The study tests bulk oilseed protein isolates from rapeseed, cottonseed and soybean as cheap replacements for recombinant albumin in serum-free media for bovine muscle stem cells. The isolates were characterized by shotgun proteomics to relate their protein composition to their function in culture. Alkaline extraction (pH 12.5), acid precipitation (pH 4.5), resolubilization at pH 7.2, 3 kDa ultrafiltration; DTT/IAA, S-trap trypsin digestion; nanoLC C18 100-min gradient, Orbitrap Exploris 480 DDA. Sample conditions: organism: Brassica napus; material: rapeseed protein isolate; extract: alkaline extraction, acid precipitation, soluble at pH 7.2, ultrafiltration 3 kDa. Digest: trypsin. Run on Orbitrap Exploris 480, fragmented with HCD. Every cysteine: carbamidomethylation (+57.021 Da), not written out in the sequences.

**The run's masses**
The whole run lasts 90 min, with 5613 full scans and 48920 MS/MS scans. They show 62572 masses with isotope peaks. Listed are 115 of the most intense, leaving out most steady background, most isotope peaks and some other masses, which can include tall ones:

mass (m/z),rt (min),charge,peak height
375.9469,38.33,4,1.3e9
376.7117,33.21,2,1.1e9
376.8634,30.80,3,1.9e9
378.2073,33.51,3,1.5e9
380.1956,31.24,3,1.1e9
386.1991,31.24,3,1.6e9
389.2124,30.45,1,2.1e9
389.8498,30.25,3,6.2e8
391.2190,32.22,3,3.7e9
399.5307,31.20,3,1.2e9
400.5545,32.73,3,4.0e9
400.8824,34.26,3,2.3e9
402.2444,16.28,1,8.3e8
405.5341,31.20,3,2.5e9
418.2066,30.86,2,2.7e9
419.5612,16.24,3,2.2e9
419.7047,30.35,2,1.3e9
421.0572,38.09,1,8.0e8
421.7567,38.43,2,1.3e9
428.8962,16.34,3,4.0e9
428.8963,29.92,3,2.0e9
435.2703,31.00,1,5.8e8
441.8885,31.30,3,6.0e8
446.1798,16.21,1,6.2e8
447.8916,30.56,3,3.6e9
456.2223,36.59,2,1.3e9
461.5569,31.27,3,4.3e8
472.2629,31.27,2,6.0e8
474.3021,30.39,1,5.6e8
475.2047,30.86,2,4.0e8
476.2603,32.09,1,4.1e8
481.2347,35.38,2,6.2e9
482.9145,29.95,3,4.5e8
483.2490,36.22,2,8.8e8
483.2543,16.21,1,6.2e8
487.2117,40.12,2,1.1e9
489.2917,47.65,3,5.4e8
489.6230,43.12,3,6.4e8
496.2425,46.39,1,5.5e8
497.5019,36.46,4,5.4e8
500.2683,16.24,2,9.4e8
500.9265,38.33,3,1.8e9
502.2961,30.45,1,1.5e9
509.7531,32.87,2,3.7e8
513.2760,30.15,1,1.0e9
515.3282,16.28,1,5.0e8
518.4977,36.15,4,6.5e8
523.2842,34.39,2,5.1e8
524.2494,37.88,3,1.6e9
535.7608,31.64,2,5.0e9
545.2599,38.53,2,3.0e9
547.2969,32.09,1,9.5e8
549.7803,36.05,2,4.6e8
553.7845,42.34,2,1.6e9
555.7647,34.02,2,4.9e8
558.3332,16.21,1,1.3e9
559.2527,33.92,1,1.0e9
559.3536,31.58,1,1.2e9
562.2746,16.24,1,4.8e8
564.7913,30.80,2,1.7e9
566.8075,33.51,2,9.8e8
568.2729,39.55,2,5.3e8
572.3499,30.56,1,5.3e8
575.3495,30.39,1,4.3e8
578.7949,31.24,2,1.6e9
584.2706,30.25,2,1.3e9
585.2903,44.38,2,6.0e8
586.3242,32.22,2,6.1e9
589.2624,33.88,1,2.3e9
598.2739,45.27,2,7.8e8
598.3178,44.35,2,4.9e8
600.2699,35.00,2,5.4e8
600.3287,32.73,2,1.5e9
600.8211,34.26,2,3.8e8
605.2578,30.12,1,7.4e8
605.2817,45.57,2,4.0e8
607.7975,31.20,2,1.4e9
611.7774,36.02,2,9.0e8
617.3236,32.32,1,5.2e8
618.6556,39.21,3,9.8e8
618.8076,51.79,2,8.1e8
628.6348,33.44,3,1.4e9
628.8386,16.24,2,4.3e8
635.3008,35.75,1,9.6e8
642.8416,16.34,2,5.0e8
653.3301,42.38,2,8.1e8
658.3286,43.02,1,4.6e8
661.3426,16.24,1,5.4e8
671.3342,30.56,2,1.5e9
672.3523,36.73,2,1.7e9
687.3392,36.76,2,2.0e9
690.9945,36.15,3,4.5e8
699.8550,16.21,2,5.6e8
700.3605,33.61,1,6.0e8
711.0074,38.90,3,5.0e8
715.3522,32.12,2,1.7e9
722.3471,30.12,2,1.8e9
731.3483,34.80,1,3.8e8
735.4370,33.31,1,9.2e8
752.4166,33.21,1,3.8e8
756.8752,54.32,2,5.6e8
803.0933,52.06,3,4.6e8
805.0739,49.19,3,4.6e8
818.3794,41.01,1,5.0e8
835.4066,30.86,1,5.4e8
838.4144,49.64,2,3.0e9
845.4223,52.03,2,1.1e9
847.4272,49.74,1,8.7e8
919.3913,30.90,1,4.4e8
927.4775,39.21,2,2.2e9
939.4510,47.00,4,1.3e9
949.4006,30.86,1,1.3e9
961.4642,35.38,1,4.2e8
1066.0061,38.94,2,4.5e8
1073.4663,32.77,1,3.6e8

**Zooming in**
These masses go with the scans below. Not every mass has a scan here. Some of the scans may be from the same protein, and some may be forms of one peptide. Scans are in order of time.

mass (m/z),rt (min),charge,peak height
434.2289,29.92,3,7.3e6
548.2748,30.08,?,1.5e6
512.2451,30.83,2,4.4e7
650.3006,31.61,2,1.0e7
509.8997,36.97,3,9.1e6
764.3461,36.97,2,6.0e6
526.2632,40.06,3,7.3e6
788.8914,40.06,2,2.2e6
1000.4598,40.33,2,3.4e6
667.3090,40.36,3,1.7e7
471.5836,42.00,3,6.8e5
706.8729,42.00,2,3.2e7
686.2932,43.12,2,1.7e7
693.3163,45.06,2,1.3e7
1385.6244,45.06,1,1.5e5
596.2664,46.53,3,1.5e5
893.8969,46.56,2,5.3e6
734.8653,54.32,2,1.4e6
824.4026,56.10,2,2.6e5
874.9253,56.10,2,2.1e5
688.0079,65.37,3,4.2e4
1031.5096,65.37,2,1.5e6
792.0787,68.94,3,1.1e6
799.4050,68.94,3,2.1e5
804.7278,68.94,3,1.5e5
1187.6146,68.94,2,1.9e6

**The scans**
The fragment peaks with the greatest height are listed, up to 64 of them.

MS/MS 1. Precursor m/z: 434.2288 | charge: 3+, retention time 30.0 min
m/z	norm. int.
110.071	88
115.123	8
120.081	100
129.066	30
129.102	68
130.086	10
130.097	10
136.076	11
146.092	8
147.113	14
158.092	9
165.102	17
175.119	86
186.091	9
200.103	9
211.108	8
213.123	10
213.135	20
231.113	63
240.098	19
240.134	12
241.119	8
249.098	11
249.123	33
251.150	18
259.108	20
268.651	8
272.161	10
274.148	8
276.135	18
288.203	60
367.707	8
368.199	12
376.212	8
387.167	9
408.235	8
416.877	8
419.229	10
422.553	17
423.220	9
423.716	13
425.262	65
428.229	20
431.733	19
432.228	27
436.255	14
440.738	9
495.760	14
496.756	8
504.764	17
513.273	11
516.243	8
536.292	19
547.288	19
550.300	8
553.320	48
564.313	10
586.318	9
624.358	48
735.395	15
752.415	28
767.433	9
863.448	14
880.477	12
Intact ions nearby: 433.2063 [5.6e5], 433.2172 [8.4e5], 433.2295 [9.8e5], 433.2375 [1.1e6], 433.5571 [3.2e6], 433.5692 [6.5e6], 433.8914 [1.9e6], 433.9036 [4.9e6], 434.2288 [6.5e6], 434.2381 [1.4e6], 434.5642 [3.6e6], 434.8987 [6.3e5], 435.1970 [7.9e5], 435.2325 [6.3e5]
Peak identities: none made
Likeliest peptide: no peptide assigned

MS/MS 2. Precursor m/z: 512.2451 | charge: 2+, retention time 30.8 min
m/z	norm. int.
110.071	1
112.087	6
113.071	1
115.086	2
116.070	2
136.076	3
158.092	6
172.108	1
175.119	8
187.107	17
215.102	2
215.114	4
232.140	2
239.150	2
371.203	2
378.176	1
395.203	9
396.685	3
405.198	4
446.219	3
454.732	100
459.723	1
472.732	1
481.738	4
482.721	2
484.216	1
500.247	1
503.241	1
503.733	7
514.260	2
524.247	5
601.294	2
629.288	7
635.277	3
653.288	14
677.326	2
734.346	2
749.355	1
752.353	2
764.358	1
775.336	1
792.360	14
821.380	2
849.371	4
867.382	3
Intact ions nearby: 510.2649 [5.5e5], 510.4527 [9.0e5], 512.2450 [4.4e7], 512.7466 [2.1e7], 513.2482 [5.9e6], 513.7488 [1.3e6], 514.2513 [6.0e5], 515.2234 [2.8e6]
Peak identities:
y1 175.119
y2 232.140
y3 395.203
y4 524.247
y5 653.288
y6(2+) 405.198
y7(2+) 454.732
b2 215.102
b3 371.203
b4 500.247
b5 629.288
b7 849.371
y1-NH3 158.092
y2-NH3 215.114
y3-NH3 378.176
y5-H2O 635.277
y7-NH3(2+) 446.219
a2 187.107
a5 601.294
a7 821.380
p-H2O(2+) 503.241
p-NH3(2+) 503.733
VREE internal 514.260
imm(R-NH3) 112.087
imm(Y) 136.076
Likeliest peptide: DVREEYGR, 99%
Protein: hypothetical protein (DARMORV10_C04P69790.1, A0A816K7S8)

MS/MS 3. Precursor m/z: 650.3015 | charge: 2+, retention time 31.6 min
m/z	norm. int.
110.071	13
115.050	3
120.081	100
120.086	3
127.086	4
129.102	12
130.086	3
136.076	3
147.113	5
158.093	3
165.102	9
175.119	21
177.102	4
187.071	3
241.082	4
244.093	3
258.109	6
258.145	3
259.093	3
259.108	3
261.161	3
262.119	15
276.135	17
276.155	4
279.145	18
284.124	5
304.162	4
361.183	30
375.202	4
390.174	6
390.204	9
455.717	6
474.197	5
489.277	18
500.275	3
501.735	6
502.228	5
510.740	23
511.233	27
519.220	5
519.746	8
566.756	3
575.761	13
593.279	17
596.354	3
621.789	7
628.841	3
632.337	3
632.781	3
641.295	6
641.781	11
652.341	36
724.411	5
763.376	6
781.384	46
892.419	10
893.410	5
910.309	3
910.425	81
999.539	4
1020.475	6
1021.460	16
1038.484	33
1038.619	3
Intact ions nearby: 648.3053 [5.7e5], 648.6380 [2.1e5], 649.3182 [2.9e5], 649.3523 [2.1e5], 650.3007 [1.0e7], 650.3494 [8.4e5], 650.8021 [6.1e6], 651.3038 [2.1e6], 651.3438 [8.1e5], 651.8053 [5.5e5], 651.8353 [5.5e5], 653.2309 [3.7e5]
Peak identities:
y1 175.119
y2 304.162
y3 361.183
y4 489.277
y5 652.341
y6 781.384
y7 910.425
y7(2+) 455.717
y8 1038.484
y8(2+) 519.746
y9(2+) 593.279
y10(2+) 621.789
b2 115.050
b3 262.119
b4 390.174
b5 519.220
y1-NH3 158.093
y6-H2O 763.376
y7-H2O 892.419
y8-H2O 1020.475
y8-NH3 1021.460
y8-H2O(2+) 510.740
y8-NH3(2+) 511.233
p-H2O(2+) 641.295
GE internal 187.071
EE-H2O internal 241.082
QE internal 258.109
EE internal 259.093
FQ internal 276.135
imm(F) 120.081
imm(Y) 136.076
Likeliest peptide: GGFQEEYKGER, 99%
Protein: hypothetical protein (DARMORV10_C04P69790.1, A0A816K7S8)

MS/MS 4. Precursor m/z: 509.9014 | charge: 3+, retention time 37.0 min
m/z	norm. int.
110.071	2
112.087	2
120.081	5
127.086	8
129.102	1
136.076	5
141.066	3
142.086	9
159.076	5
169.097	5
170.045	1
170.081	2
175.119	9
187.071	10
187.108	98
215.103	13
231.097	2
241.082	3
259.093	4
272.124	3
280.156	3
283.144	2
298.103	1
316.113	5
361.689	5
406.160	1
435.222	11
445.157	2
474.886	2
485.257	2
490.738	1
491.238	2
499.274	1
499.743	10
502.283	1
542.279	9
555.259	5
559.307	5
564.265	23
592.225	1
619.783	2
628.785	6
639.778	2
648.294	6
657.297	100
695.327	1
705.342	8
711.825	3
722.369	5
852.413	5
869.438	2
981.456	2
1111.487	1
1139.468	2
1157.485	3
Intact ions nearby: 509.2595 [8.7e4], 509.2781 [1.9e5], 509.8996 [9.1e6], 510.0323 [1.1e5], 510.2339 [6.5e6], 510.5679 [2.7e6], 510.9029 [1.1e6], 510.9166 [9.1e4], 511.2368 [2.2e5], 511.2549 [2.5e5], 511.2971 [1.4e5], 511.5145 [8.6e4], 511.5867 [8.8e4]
Peak identities:
y1 175.119
y5 502.283
y6 559.307
y6(2+) 280.156
y7 722.369
y7(2+) 361.689
y8 869.438
y8(2+) 435.222
y9(2+) 499.743
y10(2+) 564.265
y11(2+) 628.785
y12(2+) 657.297
b2 215.103
b3 272.124
y5-NH3 485.257
y6-NH3 542.279
y7-NH3 705.342
y8-NH3 852.413
y9-NH3 981.456
y9-H2O(2+) 490.738
y10-H2O(2+) 555.259
y11-H2O(2+) 619.783
y12-H2O(2+) 648.294
a2 187.108
GE-CO internal 159.076
GE internal 187.071
EE-CO internal 231.097
EE-H2O internal 241.082
EE internal 259.093
GEE-H2O internal 298.103
GEE internal 316.113
EEF internal 406.160
GEEE internal 445.157
imm(R-NH3) 112.087
imm(F) 120.081
imm(Y) 136.076
Likeliest peptide: DVGEEEFYGGGGRR, 99%
Protein: hypothetical protein (DARMORV10_C04P69790.1, A0A816K7S8)

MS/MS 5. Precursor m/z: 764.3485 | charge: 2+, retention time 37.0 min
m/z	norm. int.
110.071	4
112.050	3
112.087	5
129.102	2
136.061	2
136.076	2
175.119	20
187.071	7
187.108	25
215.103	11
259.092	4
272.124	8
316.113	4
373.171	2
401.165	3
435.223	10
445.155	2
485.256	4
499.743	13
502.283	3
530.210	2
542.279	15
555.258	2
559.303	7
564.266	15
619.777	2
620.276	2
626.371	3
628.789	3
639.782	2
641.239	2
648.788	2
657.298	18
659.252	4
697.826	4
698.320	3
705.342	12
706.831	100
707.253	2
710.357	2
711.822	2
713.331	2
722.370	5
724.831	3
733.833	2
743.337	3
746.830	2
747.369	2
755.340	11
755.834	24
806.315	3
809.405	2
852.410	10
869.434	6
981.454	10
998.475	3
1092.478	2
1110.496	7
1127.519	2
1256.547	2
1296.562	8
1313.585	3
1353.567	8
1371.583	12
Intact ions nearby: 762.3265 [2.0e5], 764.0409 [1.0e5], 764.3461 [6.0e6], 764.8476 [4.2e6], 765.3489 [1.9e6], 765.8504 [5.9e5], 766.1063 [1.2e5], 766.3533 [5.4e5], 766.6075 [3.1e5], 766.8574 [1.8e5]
Same neutral mass as scan 4, at another charge and at about the same time. Shared peaks include that scan's y6, y7, y8, y8(2+), y9(2+), y10(2+), y11(2+) and y12(2+).
Peak identities:
y1 175.119
y5 502.283
y6 559.303
y7 722.370
y8 869.434
y8(2+) 435.223
y9 998.475
y9(2+) 499.743
y10 1127.519
y10(2+) 564.266
y11 1256.547
y11(2+) 628.789
y12 1313.585
y12(2+) 657.298
y13(2+) 706.831
b2 215.103
b3 272.124
b4 401.165
b5 530.210
b6 659.252
b7 806.315
b13 1353.567
y5-NH3 485.256
y6-NH3 542.279
y7-NH3 705.342
y8-NH3 852.410
y9-NH3 981.454
y10-NH3 1110.496
y10-H2O(2+) 555.258
y11-H2O(2+) 619.777
y11-NH3(2+) 620.276
y12-NH3 1296.562
y12-NH3(2+) 648.788
y13-H2O(2+) 697.826
y13-NH3(2+) 698.320
b6-H2O 641.239
a2 187.108
a4 373.171
p-H2O(2+) 755.340
p-NH3(2+) 755.834
GE internal 187.071
EE internal 259.092
GEE internal 316.113
GEEE internal 445.155
imm(R-NH3) 112.087
imm(Y) 136.076
Likeliest peptide: DVGEEEFYGGGGRR, 99%
Protein: hypothetical protein (DARMORV10_C04P69790.1, A0A816K7S8)

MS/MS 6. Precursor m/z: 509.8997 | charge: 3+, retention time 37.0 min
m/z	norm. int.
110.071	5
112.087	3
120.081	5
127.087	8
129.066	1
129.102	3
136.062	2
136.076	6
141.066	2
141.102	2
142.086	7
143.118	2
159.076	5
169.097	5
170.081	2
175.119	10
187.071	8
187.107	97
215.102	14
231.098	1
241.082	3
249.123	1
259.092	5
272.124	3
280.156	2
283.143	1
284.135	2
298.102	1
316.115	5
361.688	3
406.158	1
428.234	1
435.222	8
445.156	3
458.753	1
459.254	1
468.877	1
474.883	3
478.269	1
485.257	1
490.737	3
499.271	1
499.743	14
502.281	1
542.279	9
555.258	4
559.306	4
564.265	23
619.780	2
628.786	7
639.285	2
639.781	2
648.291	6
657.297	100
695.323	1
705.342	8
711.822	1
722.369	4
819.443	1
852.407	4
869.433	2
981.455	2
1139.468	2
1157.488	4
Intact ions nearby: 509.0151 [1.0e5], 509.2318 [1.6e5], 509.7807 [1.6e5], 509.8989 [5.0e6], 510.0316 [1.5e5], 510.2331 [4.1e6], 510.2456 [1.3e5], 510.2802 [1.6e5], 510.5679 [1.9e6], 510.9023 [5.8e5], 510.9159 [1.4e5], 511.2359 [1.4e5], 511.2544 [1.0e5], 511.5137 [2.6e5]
The same precursor as scan 4 and at about the same time. The peaks in common include that scan's y7, y7(2+), y8, y8(2+), y9(2+), y10(2+), y11(2+) and y12(2+).
Peak identities:
y1 175.119
y5 502.281
y6 559.306
y6(2+) 280.156
y7 722.369
y7(2+) 361.688
y8 869.433
y8(2+) 435.222
y9(2+) 499.743
y10(2+) 564.265
y11(2+) 628.786
y12(2+) 657.297
b2 215.102
b3 272.124
y4-NH3 428.234
y5-NH3 485.257
y6-NH3 542.279
y7-NH3 705.342
y8-NH3 852.407
y9-NH3 981.455
y9-H2O(2+) 490.737
y10-H2O(2+) 555.258
y11-H2O(2+) 619.780
y12-H2O(2+) 648.291
a2 187.107
GE-CO internal 159.076
GE internal 187.071
EE-CO internal 231.098
EE-H2O internal 241.082
EE internal 259.092
GEE-H2O internal 298.102
GEE internal 316.115
EEF internal 406.158
GEEE internal 445.156
imm(R-NH3) 112.087
imm(F) 120.081
imm(Y) 136.076
Likeliest peptide: DVGEEEFYGGGGRR, 99%
Protein: hypothetical protein (DARMORV10_C04P69790.1, A0A816K7S8)

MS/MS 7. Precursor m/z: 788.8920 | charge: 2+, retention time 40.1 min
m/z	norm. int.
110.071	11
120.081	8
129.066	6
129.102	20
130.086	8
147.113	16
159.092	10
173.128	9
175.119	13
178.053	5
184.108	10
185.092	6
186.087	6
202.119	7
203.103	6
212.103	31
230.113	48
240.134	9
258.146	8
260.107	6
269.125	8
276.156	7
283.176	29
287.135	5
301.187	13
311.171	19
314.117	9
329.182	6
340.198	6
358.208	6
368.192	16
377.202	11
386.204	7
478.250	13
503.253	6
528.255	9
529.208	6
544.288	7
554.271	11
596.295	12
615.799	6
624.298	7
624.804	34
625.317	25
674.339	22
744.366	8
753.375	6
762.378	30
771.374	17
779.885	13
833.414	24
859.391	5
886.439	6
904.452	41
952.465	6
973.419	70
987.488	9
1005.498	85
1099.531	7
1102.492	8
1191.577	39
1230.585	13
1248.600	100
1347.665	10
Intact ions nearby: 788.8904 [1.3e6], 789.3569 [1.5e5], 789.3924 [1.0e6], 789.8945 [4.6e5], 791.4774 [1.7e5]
Peak identities:
y1 147.113
y2 276.156
y3 377.202
y4 478.250
y5 625.317
y6 762.378
y7 833.414
y8 904.452
y9 1005.498
y9(2+) 503.253
y10 1191.577
y10(2+) 596.295
y11 1248.600
y11(2+) 624.804
y12 1347.665
y12(2+) 674.339
y14(2+) 753.375
b2 129.066
b3 230.113
b4 329.182
b5 386.204
b8 744.366
b10 952.465
b11 1099.531
y1-H2O 129.102
y1-NH3 130.086
y2-H2O 258.146
y8-H2O 886.439
y9-H2O 987.488
y11-H2O 1230.585
y11-H2O(2+) 615.799
b3-H2O 212.103
b4-H2O 311.171
b5-H2O 368.192
b6-H2O 554.271
a3 202.119
a4 301.187
a5 358.208
p-H2O(2+) 779.885
TT-H2O internal 185.092
TT internal 203.103
imm(H) 110.071
imm(F) 120.081
imm(W) 159.092
Likeliest peptide: AGTVGWTAAHFTTEK, 99%
Protein: hypothetical protein (DARMORV10_C04P69790.1, A0A816K7S8)

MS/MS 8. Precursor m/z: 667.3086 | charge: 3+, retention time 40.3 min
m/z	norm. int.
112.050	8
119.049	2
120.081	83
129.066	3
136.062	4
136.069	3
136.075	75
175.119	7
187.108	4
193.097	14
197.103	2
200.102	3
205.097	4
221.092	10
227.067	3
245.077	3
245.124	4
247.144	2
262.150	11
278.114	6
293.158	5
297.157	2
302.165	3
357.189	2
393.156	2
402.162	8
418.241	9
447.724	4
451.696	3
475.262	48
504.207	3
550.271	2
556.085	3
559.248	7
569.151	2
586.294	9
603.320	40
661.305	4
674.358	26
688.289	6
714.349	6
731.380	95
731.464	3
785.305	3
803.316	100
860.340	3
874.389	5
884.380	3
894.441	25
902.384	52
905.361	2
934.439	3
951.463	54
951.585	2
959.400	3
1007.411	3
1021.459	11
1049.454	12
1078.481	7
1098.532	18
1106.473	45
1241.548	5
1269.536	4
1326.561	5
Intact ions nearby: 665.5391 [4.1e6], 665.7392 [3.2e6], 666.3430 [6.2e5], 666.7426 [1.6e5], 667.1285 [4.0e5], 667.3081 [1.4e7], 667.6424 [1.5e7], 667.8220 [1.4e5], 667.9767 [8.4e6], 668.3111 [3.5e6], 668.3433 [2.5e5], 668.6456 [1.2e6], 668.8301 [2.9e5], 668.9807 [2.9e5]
Peak identities:
y1 175.119
y2 262.150
y4 418.241
y5 475.262
y6 603.320
y6(2+) 302.165
y7 674.358
y8 731.380
y9 894.441
y9(2+) 447.724
y10 951.463
y11 1098.532
b5 559.248
b6 688.289
b7 803.316
b7(2+) 402.162
b8 902.384
b8(2+) 451.696
b9 1049.454
b10 1106.473
b11 1269.536
b12 1326.561
y2-NH3 245.124
y6-NH3 586.294
y6-H2O(2+) 293.158
y8-NH3 714.349
y8-H2O(2+) 357.189
y10-NH3 934.439
b2-NH3 197.103
b7-H2O 785.305
b7-H2O(2+) 393.156
b8-H2O 884.380
a8 874.389
a9 1021.459
a10 1078.481
a11 1241.548
p-H2O(3+) 661.305
GA internal 129.066
VS internal 187.108
GY-CO internal 193.097
AQ internal 200.102
FG internal 205.097
GY internal 221.092
ED-H2O internal 227.067
ED internal 245.077
VF internal 247.144
GYG internal 278.114
imm(F) 120.081
imm(Y) 136.075
Likeliest peptide: GRESEEDVFGYGAQGGVSR, 99%
Protein: hypothetical protein (DARMORV10_C04P69790.1, A0A816K7S8)

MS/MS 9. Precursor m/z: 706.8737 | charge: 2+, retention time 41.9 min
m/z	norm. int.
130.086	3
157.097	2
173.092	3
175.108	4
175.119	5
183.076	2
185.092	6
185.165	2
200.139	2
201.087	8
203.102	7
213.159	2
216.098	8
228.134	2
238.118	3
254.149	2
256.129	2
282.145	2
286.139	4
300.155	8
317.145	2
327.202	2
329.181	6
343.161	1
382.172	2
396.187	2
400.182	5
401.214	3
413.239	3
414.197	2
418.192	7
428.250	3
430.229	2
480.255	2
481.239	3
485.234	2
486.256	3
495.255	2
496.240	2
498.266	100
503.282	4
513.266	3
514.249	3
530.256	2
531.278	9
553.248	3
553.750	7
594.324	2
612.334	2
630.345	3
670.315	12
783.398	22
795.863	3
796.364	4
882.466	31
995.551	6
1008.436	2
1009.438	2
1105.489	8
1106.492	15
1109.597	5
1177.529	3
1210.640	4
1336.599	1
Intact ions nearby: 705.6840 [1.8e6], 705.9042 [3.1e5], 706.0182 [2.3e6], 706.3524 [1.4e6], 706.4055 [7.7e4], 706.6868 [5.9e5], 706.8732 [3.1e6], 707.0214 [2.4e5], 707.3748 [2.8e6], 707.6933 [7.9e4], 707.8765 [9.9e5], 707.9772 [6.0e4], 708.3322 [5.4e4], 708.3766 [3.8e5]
Peak identities:
y1 175.119
y3 401.214
y4 498.266
y6 670.315
y7 783.398
y8 882.466
y9 995.551
y11 1210.640
b2 203.102
b4 418.192
b5 531.278
b6 630.345
y4-H2O 480.255
y4-NH3 481.239
b2-H2O 185.092
b3-H2O 286.139
b4-H2O 400.182
b5-H2O 513.266
b5-NH3 514.249
b6-H2O 612.334
a2 175.108
a5 503.282
IV-CO internal 185.165
NI-CO internal 200.139
IV internal 213.159
TN internal 216.098
NI internal 228.134
TTN internal 317.145
NIV internal 327.202
TNI internal 329.181
TNIV internal 428.250
TTNI internal 430.229
Likeliest peptide: TTTNIVIGDPPER, 99%
Protein: hypothetical protein (DARMORV10_C04P69790.1, A0A816K7S8)
Looks chimeric with: EAVILPSASAAPPHEDEPER, 3+, precursor 705.68. Ions: b2 201.087, b3 300.155, b4 413.239, y4 530.256, y8 1008.436, y9 1105.489

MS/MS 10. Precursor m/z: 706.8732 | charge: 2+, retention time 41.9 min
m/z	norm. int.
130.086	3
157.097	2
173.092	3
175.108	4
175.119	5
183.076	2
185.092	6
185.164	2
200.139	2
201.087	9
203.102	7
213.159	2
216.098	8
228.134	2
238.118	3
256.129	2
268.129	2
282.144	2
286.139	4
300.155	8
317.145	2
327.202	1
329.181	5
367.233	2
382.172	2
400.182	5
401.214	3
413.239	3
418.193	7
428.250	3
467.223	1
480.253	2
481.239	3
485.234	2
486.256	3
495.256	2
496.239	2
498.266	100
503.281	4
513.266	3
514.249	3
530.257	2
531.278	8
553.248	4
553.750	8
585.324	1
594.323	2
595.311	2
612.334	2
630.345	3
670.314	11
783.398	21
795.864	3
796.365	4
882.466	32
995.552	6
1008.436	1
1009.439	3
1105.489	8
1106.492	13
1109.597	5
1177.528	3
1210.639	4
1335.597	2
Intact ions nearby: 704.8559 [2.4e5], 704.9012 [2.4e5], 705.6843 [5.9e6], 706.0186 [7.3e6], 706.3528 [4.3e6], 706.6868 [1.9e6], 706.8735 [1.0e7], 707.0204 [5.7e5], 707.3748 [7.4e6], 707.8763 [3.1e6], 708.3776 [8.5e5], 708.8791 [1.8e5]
The same precursor as scan 9 and at about the same time. Recurring here: scan 9's y1, y3, y4, y6, y7, y8, y9 and y11.
Peak identities:
y1 175.119
y3 401.214
y4 498.266
y6 670.314
y7 783.398
y8 882.466
y9 995.552
y11 1210.639
b2 203.102
b4 418.193
b5 531.278
b6 630.345
y4-H2O 480.253
y4-NH3 481.239
b2-H2O 185.092
b3-H2O 286.139
b4-H2O 400.182
b5-H2O 513.266
b5-NH3 514.249
b6-H2O 612.334
a2 175.108
a5 503.281
IV-CO internal 185.164
NI-CO internal 200.139
IV internal 213.159
TN internal 216.098
NI internal 228.134
TTN internal 317.145
NIV internal 327.202
TNI internal 329.181
TNIV internal 428.250
Likeliest peptide: TTTNIVIGDPPER, 99%
Protein: hypothetical protein (DARMORV10_C04P69790.1, A0A816K7S8)
Looks chimeric with: EAVILPSASAAPPHEDEPER, 3+, precursor 705.68. Ions: b2 201.087, b3 300.155, b4 413.239, y4 530.257, y8 1008.436, y9 1105.489

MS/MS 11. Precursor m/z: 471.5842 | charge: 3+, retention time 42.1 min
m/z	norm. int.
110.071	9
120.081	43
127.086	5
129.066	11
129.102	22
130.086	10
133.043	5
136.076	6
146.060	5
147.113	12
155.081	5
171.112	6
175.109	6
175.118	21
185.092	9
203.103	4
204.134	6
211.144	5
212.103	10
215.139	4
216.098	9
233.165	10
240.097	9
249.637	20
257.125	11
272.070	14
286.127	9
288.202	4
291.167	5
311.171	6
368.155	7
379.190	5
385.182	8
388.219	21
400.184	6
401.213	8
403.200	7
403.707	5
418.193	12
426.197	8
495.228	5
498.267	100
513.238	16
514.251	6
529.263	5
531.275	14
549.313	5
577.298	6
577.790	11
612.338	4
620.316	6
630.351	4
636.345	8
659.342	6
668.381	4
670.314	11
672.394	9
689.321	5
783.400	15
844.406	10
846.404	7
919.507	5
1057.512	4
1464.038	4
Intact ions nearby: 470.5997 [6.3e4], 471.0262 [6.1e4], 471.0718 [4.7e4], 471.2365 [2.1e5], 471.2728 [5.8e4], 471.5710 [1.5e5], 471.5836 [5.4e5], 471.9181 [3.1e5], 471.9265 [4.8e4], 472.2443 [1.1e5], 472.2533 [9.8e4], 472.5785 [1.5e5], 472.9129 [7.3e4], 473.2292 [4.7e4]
Same neutral mass as scan 10, in a different charge state and at about the same time. The peaks in common include scan 10's b4, b5, b6, y1, y3, y4, y6 and y7.
Peak identities:
y1 175.118
y3 401.213
y4 498.267
y4(2+) 249.637
y6 670.314
y7 783.400
b2 203.103
b4 418.193
b5 531.275
b6 630.351
b2-H2O 185.092
b4-H2O 400.184
b5-NH3 514.251
b6-H2O 612.338
a2 175.109
Likeliest peptide: TTTNIVIGDPPER, 99%
Protein: hypothetical protein (DARMORV10_C04P69790.1, A0A816K7S8)

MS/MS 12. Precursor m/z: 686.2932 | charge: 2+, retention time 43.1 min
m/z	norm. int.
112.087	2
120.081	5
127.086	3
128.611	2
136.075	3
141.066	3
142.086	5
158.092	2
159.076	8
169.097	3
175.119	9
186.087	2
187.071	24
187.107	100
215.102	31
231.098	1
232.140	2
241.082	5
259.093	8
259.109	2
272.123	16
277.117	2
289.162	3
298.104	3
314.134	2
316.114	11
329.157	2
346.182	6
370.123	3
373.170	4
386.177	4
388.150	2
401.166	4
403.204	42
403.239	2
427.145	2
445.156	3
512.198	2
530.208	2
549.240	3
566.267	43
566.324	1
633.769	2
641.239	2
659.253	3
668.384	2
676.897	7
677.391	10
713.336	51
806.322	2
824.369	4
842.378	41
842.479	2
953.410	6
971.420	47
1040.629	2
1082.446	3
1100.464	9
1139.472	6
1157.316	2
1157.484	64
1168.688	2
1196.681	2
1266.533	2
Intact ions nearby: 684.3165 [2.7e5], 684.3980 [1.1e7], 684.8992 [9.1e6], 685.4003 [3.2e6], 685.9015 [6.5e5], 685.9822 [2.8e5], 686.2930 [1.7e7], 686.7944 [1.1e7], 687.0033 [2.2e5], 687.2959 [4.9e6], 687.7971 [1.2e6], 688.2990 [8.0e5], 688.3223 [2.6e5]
Compared with scan 6, this peptide measures about 156.11 Da lighter. Recurring here: scan 6's b2, b3 and y1. Moved by the same mass: that scan's y5 to 346.182 (y4 here), y6 to 403.204 (y5 here), y7 to 566.267 (y6 here), y8 to 713.336 (y7 here).
Peak identities:
y1 175.119
y2 232.140
y3 289.162
y4 346.182
y5 403.204
y6 566.267
y7 713.336
y8 842.378
y9 971.420
y10 1100.464
y11 1157.484
b2 215.102
b3 272.123
b4 401.166
b5 530.208
b6 659.253
b7 806.322
y1-NH3 158.092
y4-NH3 329.157
y5-NH3 386.177
y6-NH3 549.240
y8-H2O 824.369
y9-H2O 953.410
y10-H2O 1082.446
y11-H2O 1139.472
b5-H2O 512.198
b6-H2O 641.239
a2 187.107
a4 373.170
GE-CO internal 159.076
GE internal 187.071
EE-CO internal 231.098
EE-H2O internal 241.082
EE internal 259.093
EF-H2O internal 259.109
EF internal 277.117
GEE-H2O internal 298.104
GEE internal 316.114
GEEE internal 445.156
imm(R-NH3) 112.087
imm(F) 120.081
imm(Y) 136.075
Likeliest peptide: DVGEEEFYGGGGR, 99%
Protein: hypothetical protein (DARMORV10_C04P69790.1, A0A816K7S8)

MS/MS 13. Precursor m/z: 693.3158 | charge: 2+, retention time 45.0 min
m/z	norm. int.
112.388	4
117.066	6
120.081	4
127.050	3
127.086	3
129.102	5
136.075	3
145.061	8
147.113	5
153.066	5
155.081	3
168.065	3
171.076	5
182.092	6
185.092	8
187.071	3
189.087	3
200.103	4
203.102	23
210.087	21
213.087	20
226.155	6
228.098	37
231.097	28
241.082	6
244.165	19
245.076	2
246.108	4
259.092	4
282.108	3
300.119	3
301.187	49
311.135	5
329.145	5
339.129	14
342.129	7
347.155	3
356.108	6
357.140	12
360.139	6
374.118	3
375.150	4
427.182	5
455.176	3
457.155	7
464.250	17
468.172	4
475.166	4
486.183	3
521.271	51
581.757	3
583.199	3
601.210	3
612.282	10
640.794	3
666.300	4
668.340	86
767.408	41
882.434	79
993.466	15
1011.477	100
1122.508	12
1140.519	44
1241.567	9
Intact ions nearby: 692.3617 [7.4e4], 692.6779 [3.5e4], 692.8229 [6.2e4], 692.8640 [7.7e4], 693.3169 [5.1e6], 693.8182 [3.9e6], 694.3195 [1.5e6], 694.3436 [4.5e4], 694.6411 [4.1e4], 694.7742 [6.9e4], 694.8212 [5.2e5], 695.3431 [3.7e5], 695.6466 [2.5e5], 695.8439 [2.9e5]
Peak identities:
y1 147.113
y2 244.165
y3 301.187
y4 464.250
y5 521.271
y6 668.340
y7 767.408
y8 882.434
y9 1011.477
y10 1140.519
y11 1241.567
b2 145.061
b3 246.108
b4 375.150
y1-H2O 129.102
y2-H2O 226.155
y9-H2O 993.466
y10-H2O 1122.508
y11-H2O(2+) 612.282
b2-H2O 127.050
b3-H2O 228.098
b4-H2O 357.140
b5-H2O 486.183
b6-H2O 601.210
a2 117.066
a4 347.155
GP-CO internal 127.086
GP internal 155.081
ST-H2O internal 171.076
ST internal 189.087
TE-CO internal 203.102
TE-H2O internal 213.087
TE internal 231.097
EE-H2O internal 241.082
ED internal 245.076
EE internal 259.092
TEE-H2O internal 342.129
EED-H2O internal 356.108
TEE internal 360.139
EED internal 374.118
TEED internal 475.166
imm(F) 120.081
imm(Y) 136.075
Likeliest peptide: GSTEEDVFGYGPK, 99%
Protein: hypothetical protein (DARMORV10_C04P69790.1, A0A816K7S8)

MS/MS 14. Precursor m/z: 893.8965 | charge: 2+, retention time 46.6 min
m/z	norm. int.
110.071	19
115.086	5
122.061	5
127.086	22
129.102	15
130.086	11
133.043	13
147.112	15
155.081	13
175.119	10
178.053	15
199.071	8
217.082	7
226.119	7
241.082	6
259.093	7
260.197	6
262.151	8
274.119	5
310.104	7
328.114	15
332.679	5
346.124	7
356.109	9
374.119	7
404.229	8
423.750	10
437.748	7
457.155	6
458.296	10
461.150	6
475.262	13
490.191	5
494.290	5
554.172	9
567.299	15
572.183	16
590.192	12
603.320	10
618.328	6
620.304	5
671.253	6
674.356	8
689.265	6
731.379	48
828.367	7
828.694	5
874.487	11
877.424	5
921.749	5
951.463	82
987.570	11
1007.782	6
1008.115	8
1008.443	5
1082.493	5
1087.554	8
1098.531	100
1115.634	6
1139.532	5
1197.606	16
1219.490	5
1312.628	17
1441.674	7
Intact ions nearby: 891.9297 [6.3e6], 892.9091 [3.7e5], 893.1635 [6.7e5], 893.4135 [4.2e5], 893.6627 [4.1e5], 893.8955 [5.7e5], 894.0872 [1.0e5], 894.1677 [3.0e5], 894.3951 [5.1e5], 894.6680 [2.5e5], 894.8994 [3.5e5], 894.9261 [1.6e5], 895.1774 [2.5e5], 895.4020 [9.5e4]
Relative to scan 8, this peptide measures about 213.13 Da lighter. Shared peaks include scan 8's y1, y2, y5, y6, y7, y8, y10 and y11. Moved by the same mass: scan 8's b5 to 346.124 (b3 here), b7 to 590.192 (b5 here), b8 to 689.265 (b6 here).
Peak identities:
y1 175.119
y2 262.151
y5 475.262
y6 603.320
y7 674.356
y8 731.379
y10 951.463
y11 1098.531
y12 1197.606
y13 1312.628
y14 1441.674
b2 217.082
b3 346.124
b5 590.192
b6 689.265
b2-H2O 199.071
b3-H2O 328.114
b4-H2O 457.155
b5-H2O 572.183
b6-H2O 671.253
EE-H2O internal 241.082
EE internal 259.093
EED-H2O internal 356.109
EED internal 374.119
SEED internal 461.150
Likeliest peptide: ESEEDVFGYGAQGGVSR, 99%
Protein: hypothetical protein (DARMORV10_C04P69790.1, A0A816K7S8)

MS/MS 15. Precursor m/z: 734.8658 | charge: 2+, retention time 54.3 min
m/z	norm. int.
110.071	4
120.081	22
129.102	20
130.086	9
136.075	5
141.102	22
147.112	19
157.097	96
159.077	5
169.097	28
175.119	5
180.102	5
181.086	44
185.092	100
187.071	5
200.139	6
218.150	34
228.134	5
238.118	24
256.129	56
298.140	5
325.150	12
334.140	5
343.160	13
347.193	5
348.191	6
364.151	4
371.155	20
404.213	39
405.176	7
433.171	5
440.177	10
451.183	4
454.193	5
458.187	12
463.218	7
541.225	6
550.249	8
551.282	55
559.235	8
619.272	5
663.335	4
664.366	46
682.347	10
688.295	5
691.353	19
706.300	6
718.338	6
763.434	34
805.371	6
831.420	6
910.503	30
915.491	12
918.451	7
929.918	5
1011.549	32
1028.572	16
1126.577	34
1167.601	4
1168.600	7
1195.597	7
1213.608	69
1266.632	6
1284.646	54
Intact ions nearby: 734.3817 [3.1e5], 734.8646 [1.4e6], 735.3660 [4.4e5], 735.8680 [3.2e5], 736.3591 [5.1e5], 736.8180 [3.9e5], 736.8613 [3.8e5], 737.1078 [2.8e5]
Peak identities:
y1 147.112
y2 218.150
y3 347.193
y4 404.213
y5 551.282
y6 664.366
y7 763.434
y8 910.503
y9 1011.549
y10 1126.577
y11 1213.608
y12 1284.646
y13(2+) 691.353
b2 185.092
b3 256.129
b4 343.160
b5 458.187
b6 559.235
b7 706.300
b8 805.371
b9 918.451
y1-H2O 129.102
y1-NH3 130.086
y2-H2O 200.139
y11-H2O 1195.597
y12-H2O 1266.632
y13-H2O(2+) 682.347
b3-H2O 238.118
b4-H2O 325.150
b5-H2O 440.177
b6-H2O 541.225
b7-H2O 688.295
a2 157.097
a3 228.134
PA-CO internal 141.102
AS internal 159.077
PA internal 169.097
GE internal 187.071
FGE internal 334.140
TFV internal 348.191
DTF internal 364.151
PASD internal 371.155
FGEA internal 405.176
SDTF internal 451.183
DTFV internal 463.218
PASDTF internal 619.272
imm(F) 120.081
Likeliest peptide: SPASDTFVIFGEAK, 99%
Protein: a variant or close relative of hypothetical protein (DARMORV10_A10P24500.1, A0A817BLH5)

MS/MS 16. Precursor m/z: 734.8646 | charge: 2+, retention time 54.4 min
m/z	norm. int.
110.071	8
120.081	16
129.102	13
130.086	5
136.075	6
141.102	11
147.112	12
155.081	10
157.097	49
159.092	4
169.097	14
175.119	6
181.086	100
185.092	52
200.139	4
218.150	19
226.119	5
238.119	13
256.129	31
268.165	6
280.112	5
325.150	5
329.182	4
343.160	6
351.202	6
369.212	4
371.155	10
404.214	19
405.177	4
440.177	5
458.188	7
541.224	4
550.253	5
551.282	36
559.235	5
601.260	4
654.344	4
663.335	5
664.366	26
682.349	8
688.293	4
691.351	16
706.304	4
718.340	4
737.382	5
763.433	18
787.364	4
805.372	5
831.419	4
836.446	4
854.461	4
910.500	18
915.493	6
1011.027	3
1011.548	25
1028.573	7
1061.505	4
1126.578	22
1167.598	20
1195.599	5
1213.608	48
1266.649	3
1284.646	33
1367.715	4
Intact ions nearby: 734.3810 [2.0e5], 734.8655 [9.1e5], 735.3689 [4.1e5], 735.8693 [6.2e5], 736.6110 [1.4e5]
Same precursor as scan 15 and at about the same time. Recurring here: that scan's y6, y7, y8, y9, y10, y11, y12 and y13(2+).
Peak identities:
y1 147.112
y2 218.150
y4 404.214
y5 551.282
y6 664.366
y7 763.433
y8 910.500
y9 1011.548
y10 1126.578
y11 1213.608
y12 1284.646
y13(2+) 691.351
b2 185.092
b3 256.129
b4 343.160
b5 458.188
b6 559.235
b7 706.304
b8 805.372
y1-H2O 129.102
y1-NH3 130.086
y2-H2O 200.139
y3-H2O 329.182
y11-H2O 1195.599
y13-H2O(2+) 682.349
b3-H2O 238.119
b4-H2O 325.150
b5-H2O 440.177
b6-H2O 541.224
b7-H2O 688.293
b8-H2O 787.364
a2 157.097
PA-CO internal 141.102
PA internal 169.097
PASD internal 371.155
FGEA internal 405.177
imm(F) 120.081
Likeliest peptide: SPASDTFVIFGEAK, 90%
Protein: a variant or close relative of hypothetical protein (DARMORV10_A10P24500.1, A0A817BLH5)

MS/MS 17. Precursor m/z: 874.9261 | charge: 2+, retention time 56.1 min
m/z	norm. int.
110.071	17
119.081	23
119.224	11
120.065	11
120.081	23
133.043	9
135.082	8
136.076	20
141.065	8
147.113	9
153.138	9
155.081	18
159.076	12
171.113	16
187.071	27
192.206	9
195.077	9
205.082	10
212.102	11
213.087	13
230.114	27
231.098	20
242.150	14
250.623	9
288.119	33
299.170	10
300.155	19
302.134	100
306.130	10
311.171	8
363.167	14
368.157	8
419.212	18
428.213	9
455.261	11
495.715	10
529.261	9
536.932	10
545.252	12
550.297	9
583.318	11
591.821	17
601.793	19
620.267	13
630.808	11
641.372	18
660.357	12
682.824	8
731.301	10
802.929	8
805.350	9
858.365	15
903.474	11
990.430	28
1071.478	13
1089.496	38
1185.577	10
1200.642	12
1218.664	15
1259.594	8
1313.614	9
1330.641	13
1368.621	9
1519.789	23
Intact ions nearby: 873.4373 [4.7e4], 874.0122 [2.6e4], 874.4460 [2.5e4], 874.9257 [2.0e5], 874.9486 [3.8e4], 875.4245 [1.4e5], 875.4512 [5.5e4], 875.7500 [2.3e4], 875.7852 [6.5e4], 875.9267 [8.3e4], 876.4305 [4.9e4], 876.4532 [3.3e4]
Peak identities:
y1 120.065
y3 306.130
y4 419.212
y7 660.357
b3 363.167
b5 620.267
b8 805.350
b11 990.430
b12 1089.496
b14 1259.594
b15 1330.641
y2-H2O 231.098
y3-H2O 288.119
y6-H2O 529.261
b7-NH3 731.301
b9-H2O 858.365
b12-H2O 1071.478
b15-NH3 1313.614
LGA internal 242.150
GAIG internal 299.170
IGE internal 300.155
imm(Y) 136.076
Likeliest peptide: YAQEQGAGAGGVLGAIGET, 99%
Protein: hypothetical protein (DARMORV10_C04P69790.1, A0A816K7S8)

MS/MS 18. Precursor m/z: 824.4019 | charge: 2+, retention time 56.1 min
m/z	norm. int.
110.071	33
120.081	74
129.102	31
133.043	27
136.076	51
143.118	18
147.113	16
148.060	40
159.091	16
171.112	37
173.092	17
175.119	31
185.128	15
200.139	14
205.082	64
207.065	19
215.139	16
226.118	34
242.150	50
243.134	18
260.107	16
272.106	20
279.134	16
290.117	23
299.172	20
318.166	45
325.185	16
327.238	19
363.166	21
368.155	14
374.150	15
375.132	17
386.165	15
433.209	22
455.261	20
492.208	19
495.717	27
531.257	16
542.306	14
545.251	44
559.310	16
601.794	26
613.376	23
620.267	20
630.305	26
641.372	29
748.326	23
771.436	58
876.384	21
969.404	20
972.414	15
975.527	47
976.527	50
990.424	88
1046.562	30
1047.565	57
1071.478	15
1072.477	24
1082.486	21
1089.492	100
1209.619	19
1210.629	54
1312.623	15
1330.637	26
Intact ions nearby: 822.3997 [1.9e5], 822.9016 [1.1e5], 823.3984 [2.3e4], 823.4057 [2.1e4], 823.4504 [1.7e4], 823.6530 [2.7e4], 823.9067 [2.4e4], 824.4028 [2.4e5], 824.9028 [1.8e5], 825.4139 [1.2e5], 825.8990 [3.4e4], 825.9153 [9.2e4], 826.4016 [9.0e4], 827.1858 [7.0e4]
Compared with scan 17, this peptide measures about 101.05 Da lighter. The two peak together, so the shorter may have broken off the longer in the ion source. The peaks in common include that scan's b3, b5, b11, b12 and b15. Shifted by that mass: that scan's y3 to 205.082 (y2 here), y4 to 318.166 (y3 here), y7 to 559.310 (y6 here).
Peak identities:
y1 148.060
y2 205.082
y3 318.166
y6 559.310
b3 363.166
b4 492.208
b5 620.267
b7 748.326
b9 876.384
b11 990.424
b12 1089.492
b15 1330.637
b11-H2O 972.414
b12-H2O 1071.478
b12-NH3 1072.477
b15-H2O 1312.623
LGA internal 242.150
GAIG internal 299.172
QEQ-H2O internal 368.155
QEQ internal 386.165
imm(Y) 136.076
Likeliest peptide: YAQEQGAGAGGVLGAIGE, 99%
Protein: hypothetical protein (DARMORV10_C04P69790.1, A0A816K7S8)

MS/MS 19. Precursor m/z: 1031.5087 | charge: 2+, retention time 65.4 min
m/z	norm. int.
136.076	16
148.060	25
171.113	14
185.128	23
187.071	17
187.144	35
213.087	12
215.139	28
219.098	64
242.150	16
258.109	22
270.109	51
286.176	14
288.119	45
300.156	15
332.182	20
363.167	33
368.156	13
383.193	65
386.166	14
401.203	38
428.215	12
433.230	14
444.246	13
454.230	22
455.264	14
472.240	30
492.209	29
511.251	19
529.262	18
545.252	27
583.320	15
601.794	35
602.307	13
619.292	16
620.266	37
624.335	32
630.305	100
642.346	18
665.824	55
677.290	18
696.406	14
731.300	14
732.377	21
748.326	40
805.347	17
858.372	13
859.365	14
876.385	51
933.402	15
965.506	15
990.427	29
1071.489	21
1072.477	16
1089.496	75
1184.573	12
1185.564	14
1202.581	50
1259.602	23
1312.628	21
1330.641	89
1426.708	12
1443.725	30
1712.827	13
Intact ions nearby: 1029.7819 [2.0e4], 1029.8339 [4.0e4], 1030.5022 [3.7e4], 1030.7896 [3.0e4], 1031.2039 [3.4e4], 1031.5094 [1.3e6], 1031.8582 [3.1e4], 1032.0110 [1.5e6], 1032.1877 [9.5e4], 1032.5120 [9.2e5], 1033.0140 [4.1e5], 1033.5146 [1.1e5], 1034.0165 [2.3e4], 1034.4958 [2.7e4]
Relative to scan 17, the neutral mass is about 313.17 Da heavier. Shared peaks include that scan's b3, b5, b8, b11, b12, b14 and b15. Moved by the same mass: that scan's y1 to 433.230 (y4 here), y3 to 619.292 (y6 here), y4 to 732.377 (y7 here).
Peak identities:
y1 148.060
y2 219.098
y3 332.182
y4 433.230
y6 619.292
y7 732.377
b3 363.167
b4 492.209
b5 620.266
b6 677.290
b7 748.326
b8 805.347
b9 876.385
b10 933.402
b11 990.427
b12 1089.496
b13 1202.581
b14 1259.602
b15 1330.641
b16 1443.725
b7-NH3 731.300
b9-H2O 858.372
b9-NH3 859.365
b12-H2O 1071.489
b12-NH3 1072.477
b13-H2O 1184.573
b13-NH3 1185.564
b15-H2O 1312.628
b16-NH3 1426.708
b19-H2O 1712.827
LG internal 171.113
AI internal 185.128
GE internal 187.071
TI-CO internal 187.144
TI internal 215.139
LGA internal 242.150
QE internal 258.109
GET-H2O internal 270.109
TIA internal 286.176
GET internal 288.119
IGE internal 300.156
QEQ-H2O internal 368.156
QEQ internal 386.166
IGET internal 401.203
imm(Y) 136.076
Likeliest peptide: YAQEQGAGAGGVLGAIGETIAE, 99%
Protein: hypothetical protein (DARMORV10_C04P69790.1, A0A816K7S8)

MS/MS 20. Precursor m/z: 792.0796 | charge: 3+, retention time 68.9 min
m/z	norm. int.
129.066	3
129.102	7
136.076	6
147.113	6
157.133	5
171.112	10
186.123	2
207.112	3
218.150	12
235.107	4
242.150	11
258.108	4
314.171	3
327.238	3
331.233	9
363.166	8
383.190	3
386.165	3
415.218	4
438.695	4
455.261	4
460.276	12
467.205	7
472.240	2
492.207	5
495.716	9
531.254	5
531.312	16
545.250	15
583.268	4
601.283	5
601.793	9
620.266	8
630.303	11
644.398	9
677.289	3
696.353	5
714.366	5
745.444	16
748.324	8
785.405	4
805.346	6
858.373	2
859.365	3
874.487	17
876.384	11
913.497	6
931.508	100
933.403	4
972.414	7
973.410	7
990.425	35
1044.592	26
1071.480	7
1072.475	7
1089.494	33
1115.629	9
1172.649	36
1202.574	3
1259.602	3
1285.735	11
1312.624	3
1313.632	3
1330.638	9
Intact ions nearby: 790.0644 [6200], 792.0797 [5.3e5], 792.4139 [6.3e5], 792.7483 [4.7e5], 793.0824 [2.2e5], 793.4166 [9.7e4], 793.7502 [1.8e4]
Relative to scan 19, the neutral mass is about 312.21 Da heavier. Shared peaks include that scan's b8, b9, b10, b11, b12, b13, b14 and b15. Shifted by that mass: that scan's y1 to 460.276 (y4 here), y2 to 531.312 (y5 here), y3 to 644.398 (y6 here), y4 to 745.444 (y7 here), y6 to 931.508 (y9 here).
Peak identities:
y1 147.113
y2 218.150
y3 331.233
y4 460.276
y5 531.312
y6 644.398
y7 745.444
y8 874.487
y9 931.508
y10 1044.592
y11 1115.629
y12 1172.649
y13 1285.735
b2 235.107
b3 363.166
b4 492.207
b5 620.266
b6 677.289
b7 748.324
b8 805.346
b9 876.384
b10 933.403
b11 990.425
b12 1089.494
b13 1202.574
b14 1259.602
b15 1330.638
y1-H2O 129.102
y9-H2O 913.497
b9-H2O 858.373
b9-NH3 859.365
b11-H2O 972.414
b12-H2O 1071.480
b12-NH3 1072.475
b15-H2O 1312.624
a2 207.112
GA internal 129.066
LG internal 171.112
LGA internal 242.150
QE internal 258.108
IAE internal 314.171
QEQ internal 386.165
ETIA internal 415.218
imm(Y) 136.076
b11-H2O isotope 973.410
b15-H2O isotope 1313.632
Likeliest peptide: YAQEQGAGAGGVLGAIGETIAEIAK, 99%
Protein: hypothetical protein (DARMORV10_C04P69790.1, A0A816K7S8)

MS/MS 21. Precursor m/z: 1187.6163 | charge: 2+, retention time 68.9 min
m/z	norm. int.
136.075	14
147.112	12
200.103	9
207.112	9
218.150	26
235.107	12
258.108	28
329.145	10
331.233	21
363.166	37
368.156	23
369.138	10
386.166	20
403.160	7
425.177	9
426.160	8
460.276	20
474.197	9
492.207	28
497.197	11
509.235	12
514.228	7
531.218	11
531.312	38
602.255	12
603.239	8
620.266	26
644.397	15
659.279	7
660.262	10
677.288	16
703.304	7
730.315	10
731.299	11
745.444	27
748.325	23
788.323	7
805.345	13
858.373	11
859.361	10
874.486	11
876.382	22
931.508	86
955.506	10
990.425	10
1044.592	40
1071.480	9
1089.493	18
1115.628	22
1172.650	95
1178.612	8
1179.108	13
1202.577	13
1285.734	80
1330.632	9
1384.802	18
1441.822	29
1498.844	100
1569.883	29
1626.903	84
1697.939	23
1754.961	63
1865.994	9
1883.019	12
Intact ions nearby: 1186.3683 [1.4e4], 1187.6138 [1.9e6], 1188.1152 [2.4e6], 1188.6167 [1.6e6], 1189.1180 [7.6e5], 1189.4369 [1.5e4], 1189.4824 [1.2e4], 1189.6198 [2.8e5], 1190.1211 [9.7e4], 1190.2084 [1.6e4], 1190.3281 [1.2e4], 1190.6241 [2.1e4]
Same neutral mass as scan 20, in a different charge state and at about the same time. Recurring here: scan 20's y6, y7, y8, y9, y10, y11, y12 and y13.
Peak identities:
y1 147.112
y2 218.150
y3 331.233
y4 460.276
y5 531.312
y6 644.397
y7 745.444
y8 874.486
y9 931.508
y10 1044.592
y11 1115.628
y12 1172.650
y13 1285.734
y14 1384.802
y15 1441.822
y16 1498.844
y17 1569.883
y18 1626.903
y19 1697.939
y20 1754.961
y21 1883.019
b2 235.107
b3 363.166
b4 492.207
b5 620.266
b6 677.288
b7 748.325
b8 805.345
b9 876.382
b11 990.425
b12 1089.493
b13 1202.577
b15 1330.632
y21-NH3 1865.994
b4-H2O 474.197
b5-H2O 602.255
b5-NH3 603.239
b6-H2O 659.279
b6-NH3 660.262
b7-H2O 730.315
b7-NH3 731.299
b8-NH3 788.323
b9-H2O 858.373
b9-NH3 859.361
b12-H2O 1071.480
a2 207.112
p-H2O(2+) 1178.612
p-NH3(2+) 1179.108
AQ internal 200.103
QE internal 258.108
AQE internal 329.145
QEQ-H2O internal 368.156
QEQ internal 386.166
imm(Y) 136.075
Likeliest peptide: YAQEQGAGAGGVLGAIGETIAEIAK, 99%
Protein: hypothetical protein (DARMORV10_C04P69790.1, A0A816K7S8)

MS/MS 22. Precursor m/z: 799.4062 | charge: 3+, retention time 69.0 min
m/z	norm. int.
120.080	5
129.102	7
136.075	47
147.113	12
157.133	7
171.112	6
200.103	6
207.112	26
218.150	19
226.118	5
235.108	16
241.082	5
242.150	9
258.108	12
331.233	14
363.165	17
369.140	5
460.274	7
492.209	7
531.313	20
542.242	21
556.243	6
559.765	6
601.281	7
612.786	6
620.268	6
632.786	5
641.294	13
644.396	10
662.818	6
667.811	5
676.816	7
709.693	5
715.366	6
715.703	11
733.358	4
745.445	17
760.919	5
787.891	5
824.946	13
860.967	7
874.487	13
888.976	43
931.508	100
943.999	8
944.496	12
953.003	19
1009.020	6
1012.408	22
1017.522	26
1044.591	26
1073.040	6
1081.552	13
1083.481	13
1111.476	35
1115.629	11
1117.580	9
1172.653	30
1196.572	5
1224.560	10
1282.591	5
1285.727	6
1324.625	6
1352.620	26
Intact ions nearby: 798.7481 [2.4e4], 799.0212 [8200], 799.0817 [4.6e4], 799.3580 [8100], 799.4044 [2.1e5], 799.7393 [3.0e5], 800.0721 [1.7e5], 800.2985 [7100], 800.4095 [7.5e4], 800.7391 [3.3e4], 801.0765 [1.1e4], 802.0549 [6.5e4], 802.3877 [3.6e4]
Peak identities: none made
Likeliest peptide: unassigned

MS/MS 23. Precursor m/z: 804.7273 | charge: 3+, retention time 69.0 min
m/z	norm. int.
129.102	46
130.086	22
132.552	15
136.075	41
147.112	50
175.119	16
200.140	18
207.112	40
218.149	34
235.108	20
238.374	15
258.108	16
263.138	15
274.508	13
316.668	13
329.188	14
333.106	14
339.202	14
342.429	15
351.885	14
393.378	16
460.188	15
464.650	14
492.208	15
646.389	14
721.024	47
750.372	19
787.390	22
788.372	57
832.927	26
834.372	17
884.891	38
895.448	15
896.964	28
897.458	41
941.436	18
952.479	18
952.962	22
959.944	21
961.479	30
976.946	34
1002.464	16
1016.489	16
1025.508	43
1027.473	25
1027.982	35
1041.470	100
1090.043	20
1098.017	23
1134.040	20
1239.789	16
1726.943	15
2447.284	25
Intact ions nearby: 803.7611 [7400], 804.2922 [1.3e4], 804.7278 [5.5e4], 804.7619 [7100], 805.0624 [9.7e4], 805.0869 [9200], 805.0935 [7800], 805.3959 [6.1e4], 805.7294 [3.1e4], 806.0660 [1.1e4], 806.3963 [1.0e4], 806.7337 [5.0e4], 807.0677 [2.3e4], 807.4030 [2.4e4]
Peak identities:
y1 147.112
y2 218.149
y18(2+) 832.927
y20(2+) 896.964
y22(2+) 1025.508
y24(3+) 750.372
b2 235.108
b4 492.208
y1-H2O 129.102
y1-NH3 130.086
y2-H2O 200.140
y21-NH3(2+) 952.479
a2 207.112
imm(Y) 136.075
Likeliest peptide: YAQEQGAGAGGVLGAIGETIAEIAK and a calcium ion in place of two protons (+37.947 Da), position not fixed by the fragments, 40%
Protein: hypothetical protein (DARMORV10_C04P69790.1, A0A816K7S8), if the peptide is right

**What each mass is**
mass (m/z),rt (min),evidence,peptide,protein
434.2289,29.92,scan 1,unassigned,-
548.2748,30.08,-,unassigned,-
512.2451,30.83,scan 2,DVREEYGR,hypothetical protein (A0A816K7S8)
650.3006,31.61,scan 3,GGFQEEYKGER,hypothetical protein (A0A816K7S8)
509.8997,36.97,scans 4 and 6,DVGEEEFYGGGGRR,hypothetical protein (A0A816K7S8)
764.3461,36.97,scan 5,DVGEEEFYGGGGRR,hypothetical protein (A0A816K7S8)
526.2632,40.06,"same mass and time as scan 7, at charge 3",AGTVGWTAAHFTTEK,hypothetical protein (A0A816K7S8)
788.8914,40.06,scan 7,AGTVGWTAAHFTTEK,hypothetical protein (A0A816K7S8)
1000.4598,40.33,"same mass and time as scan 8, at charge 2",GRESEEDVFGYGAQGGVSR,hypothetical protein (A0A816K7S8)
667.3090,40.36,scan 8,GRESEEDVFGYGAQGGVSR,hypothetical protein (A0A816K7S8)
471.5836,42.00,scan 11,TTTNIVIGDPPER,hypothetical protein (A0A816K7S8)
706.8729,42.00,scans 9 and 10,TTTNIVIGDPPER,hypothetical protein (A0A816K7S8)
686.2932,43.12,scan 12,DVGEEEFYGGGGR,hypothetical protein (A0A816K7S8)
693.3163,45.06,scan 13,GSTEEDVFGYGPK,hypothetical protein (A0A816K7S8)
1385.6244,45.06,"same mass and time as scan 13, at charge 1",GSTEEDVFGYGPK,hypothetical protein (A0A816K7S8)
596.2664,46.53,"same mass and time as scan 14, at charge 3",ESEEDVFGYGAQGGVSR,hypothetical protein (A0A816K7S8)
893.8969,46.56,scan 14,ESEEDVFGYGAQGGVSR,hypothetical protein (A0A816K7S8)
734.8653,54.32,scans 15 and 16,SPASDTFVIFGEAK,a variant or close relative of hypothetical protein (A0A817BLH5)
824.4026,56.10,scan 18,YAQEQGAGAGGVLGAIGE,hypothetical protein (A0A816K7S8)
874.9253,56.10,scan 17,YAQEQGAGAGGVLGAIGET,hypothetical protein (A0A816K7S8)
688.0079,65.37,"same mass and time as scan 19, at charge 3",YAQEQGAGAGGVLGAIGETIAE,hypothetical protein (A0A816K7S8)
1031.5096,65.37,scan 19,YAQEQGAGAGGVLGAIGETIAE,hypothetical protein (A0A816K7S8)
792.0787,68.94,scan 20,YAQEQGAGAGGVLGAIGETIAEIAK,hypothetical protein (A0A816K7S8)
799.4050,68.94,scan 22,unassigned,-
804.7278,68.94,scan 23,"YAQEQGAGAGGVLGAIGETIAEIAK, carrying a calcium ion in place of two protons (+37.947 Da) at an undetermined site (only a guess)","hypothetical protein (A0A816K7S8), if the peptide is right"
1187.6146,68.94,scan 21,YAQEQGAGAGGVLGAIGETIAEIAK,hypothetical protein (A0A816K7S8)

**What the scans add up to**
- Scans 2, 3, 4, 5, 6, 7, 8, 9, 10, 11, 12, 13, 14, 17, 18, 19, 20 and 21: 13 peptides of hypothetical protein (DARMORV10_C04P69790.1, A0A816K7S8). These scans cover residues 510-524, 605-628, 637-677 and 681-718 of its 735 residues. Scan 23 may belong here too.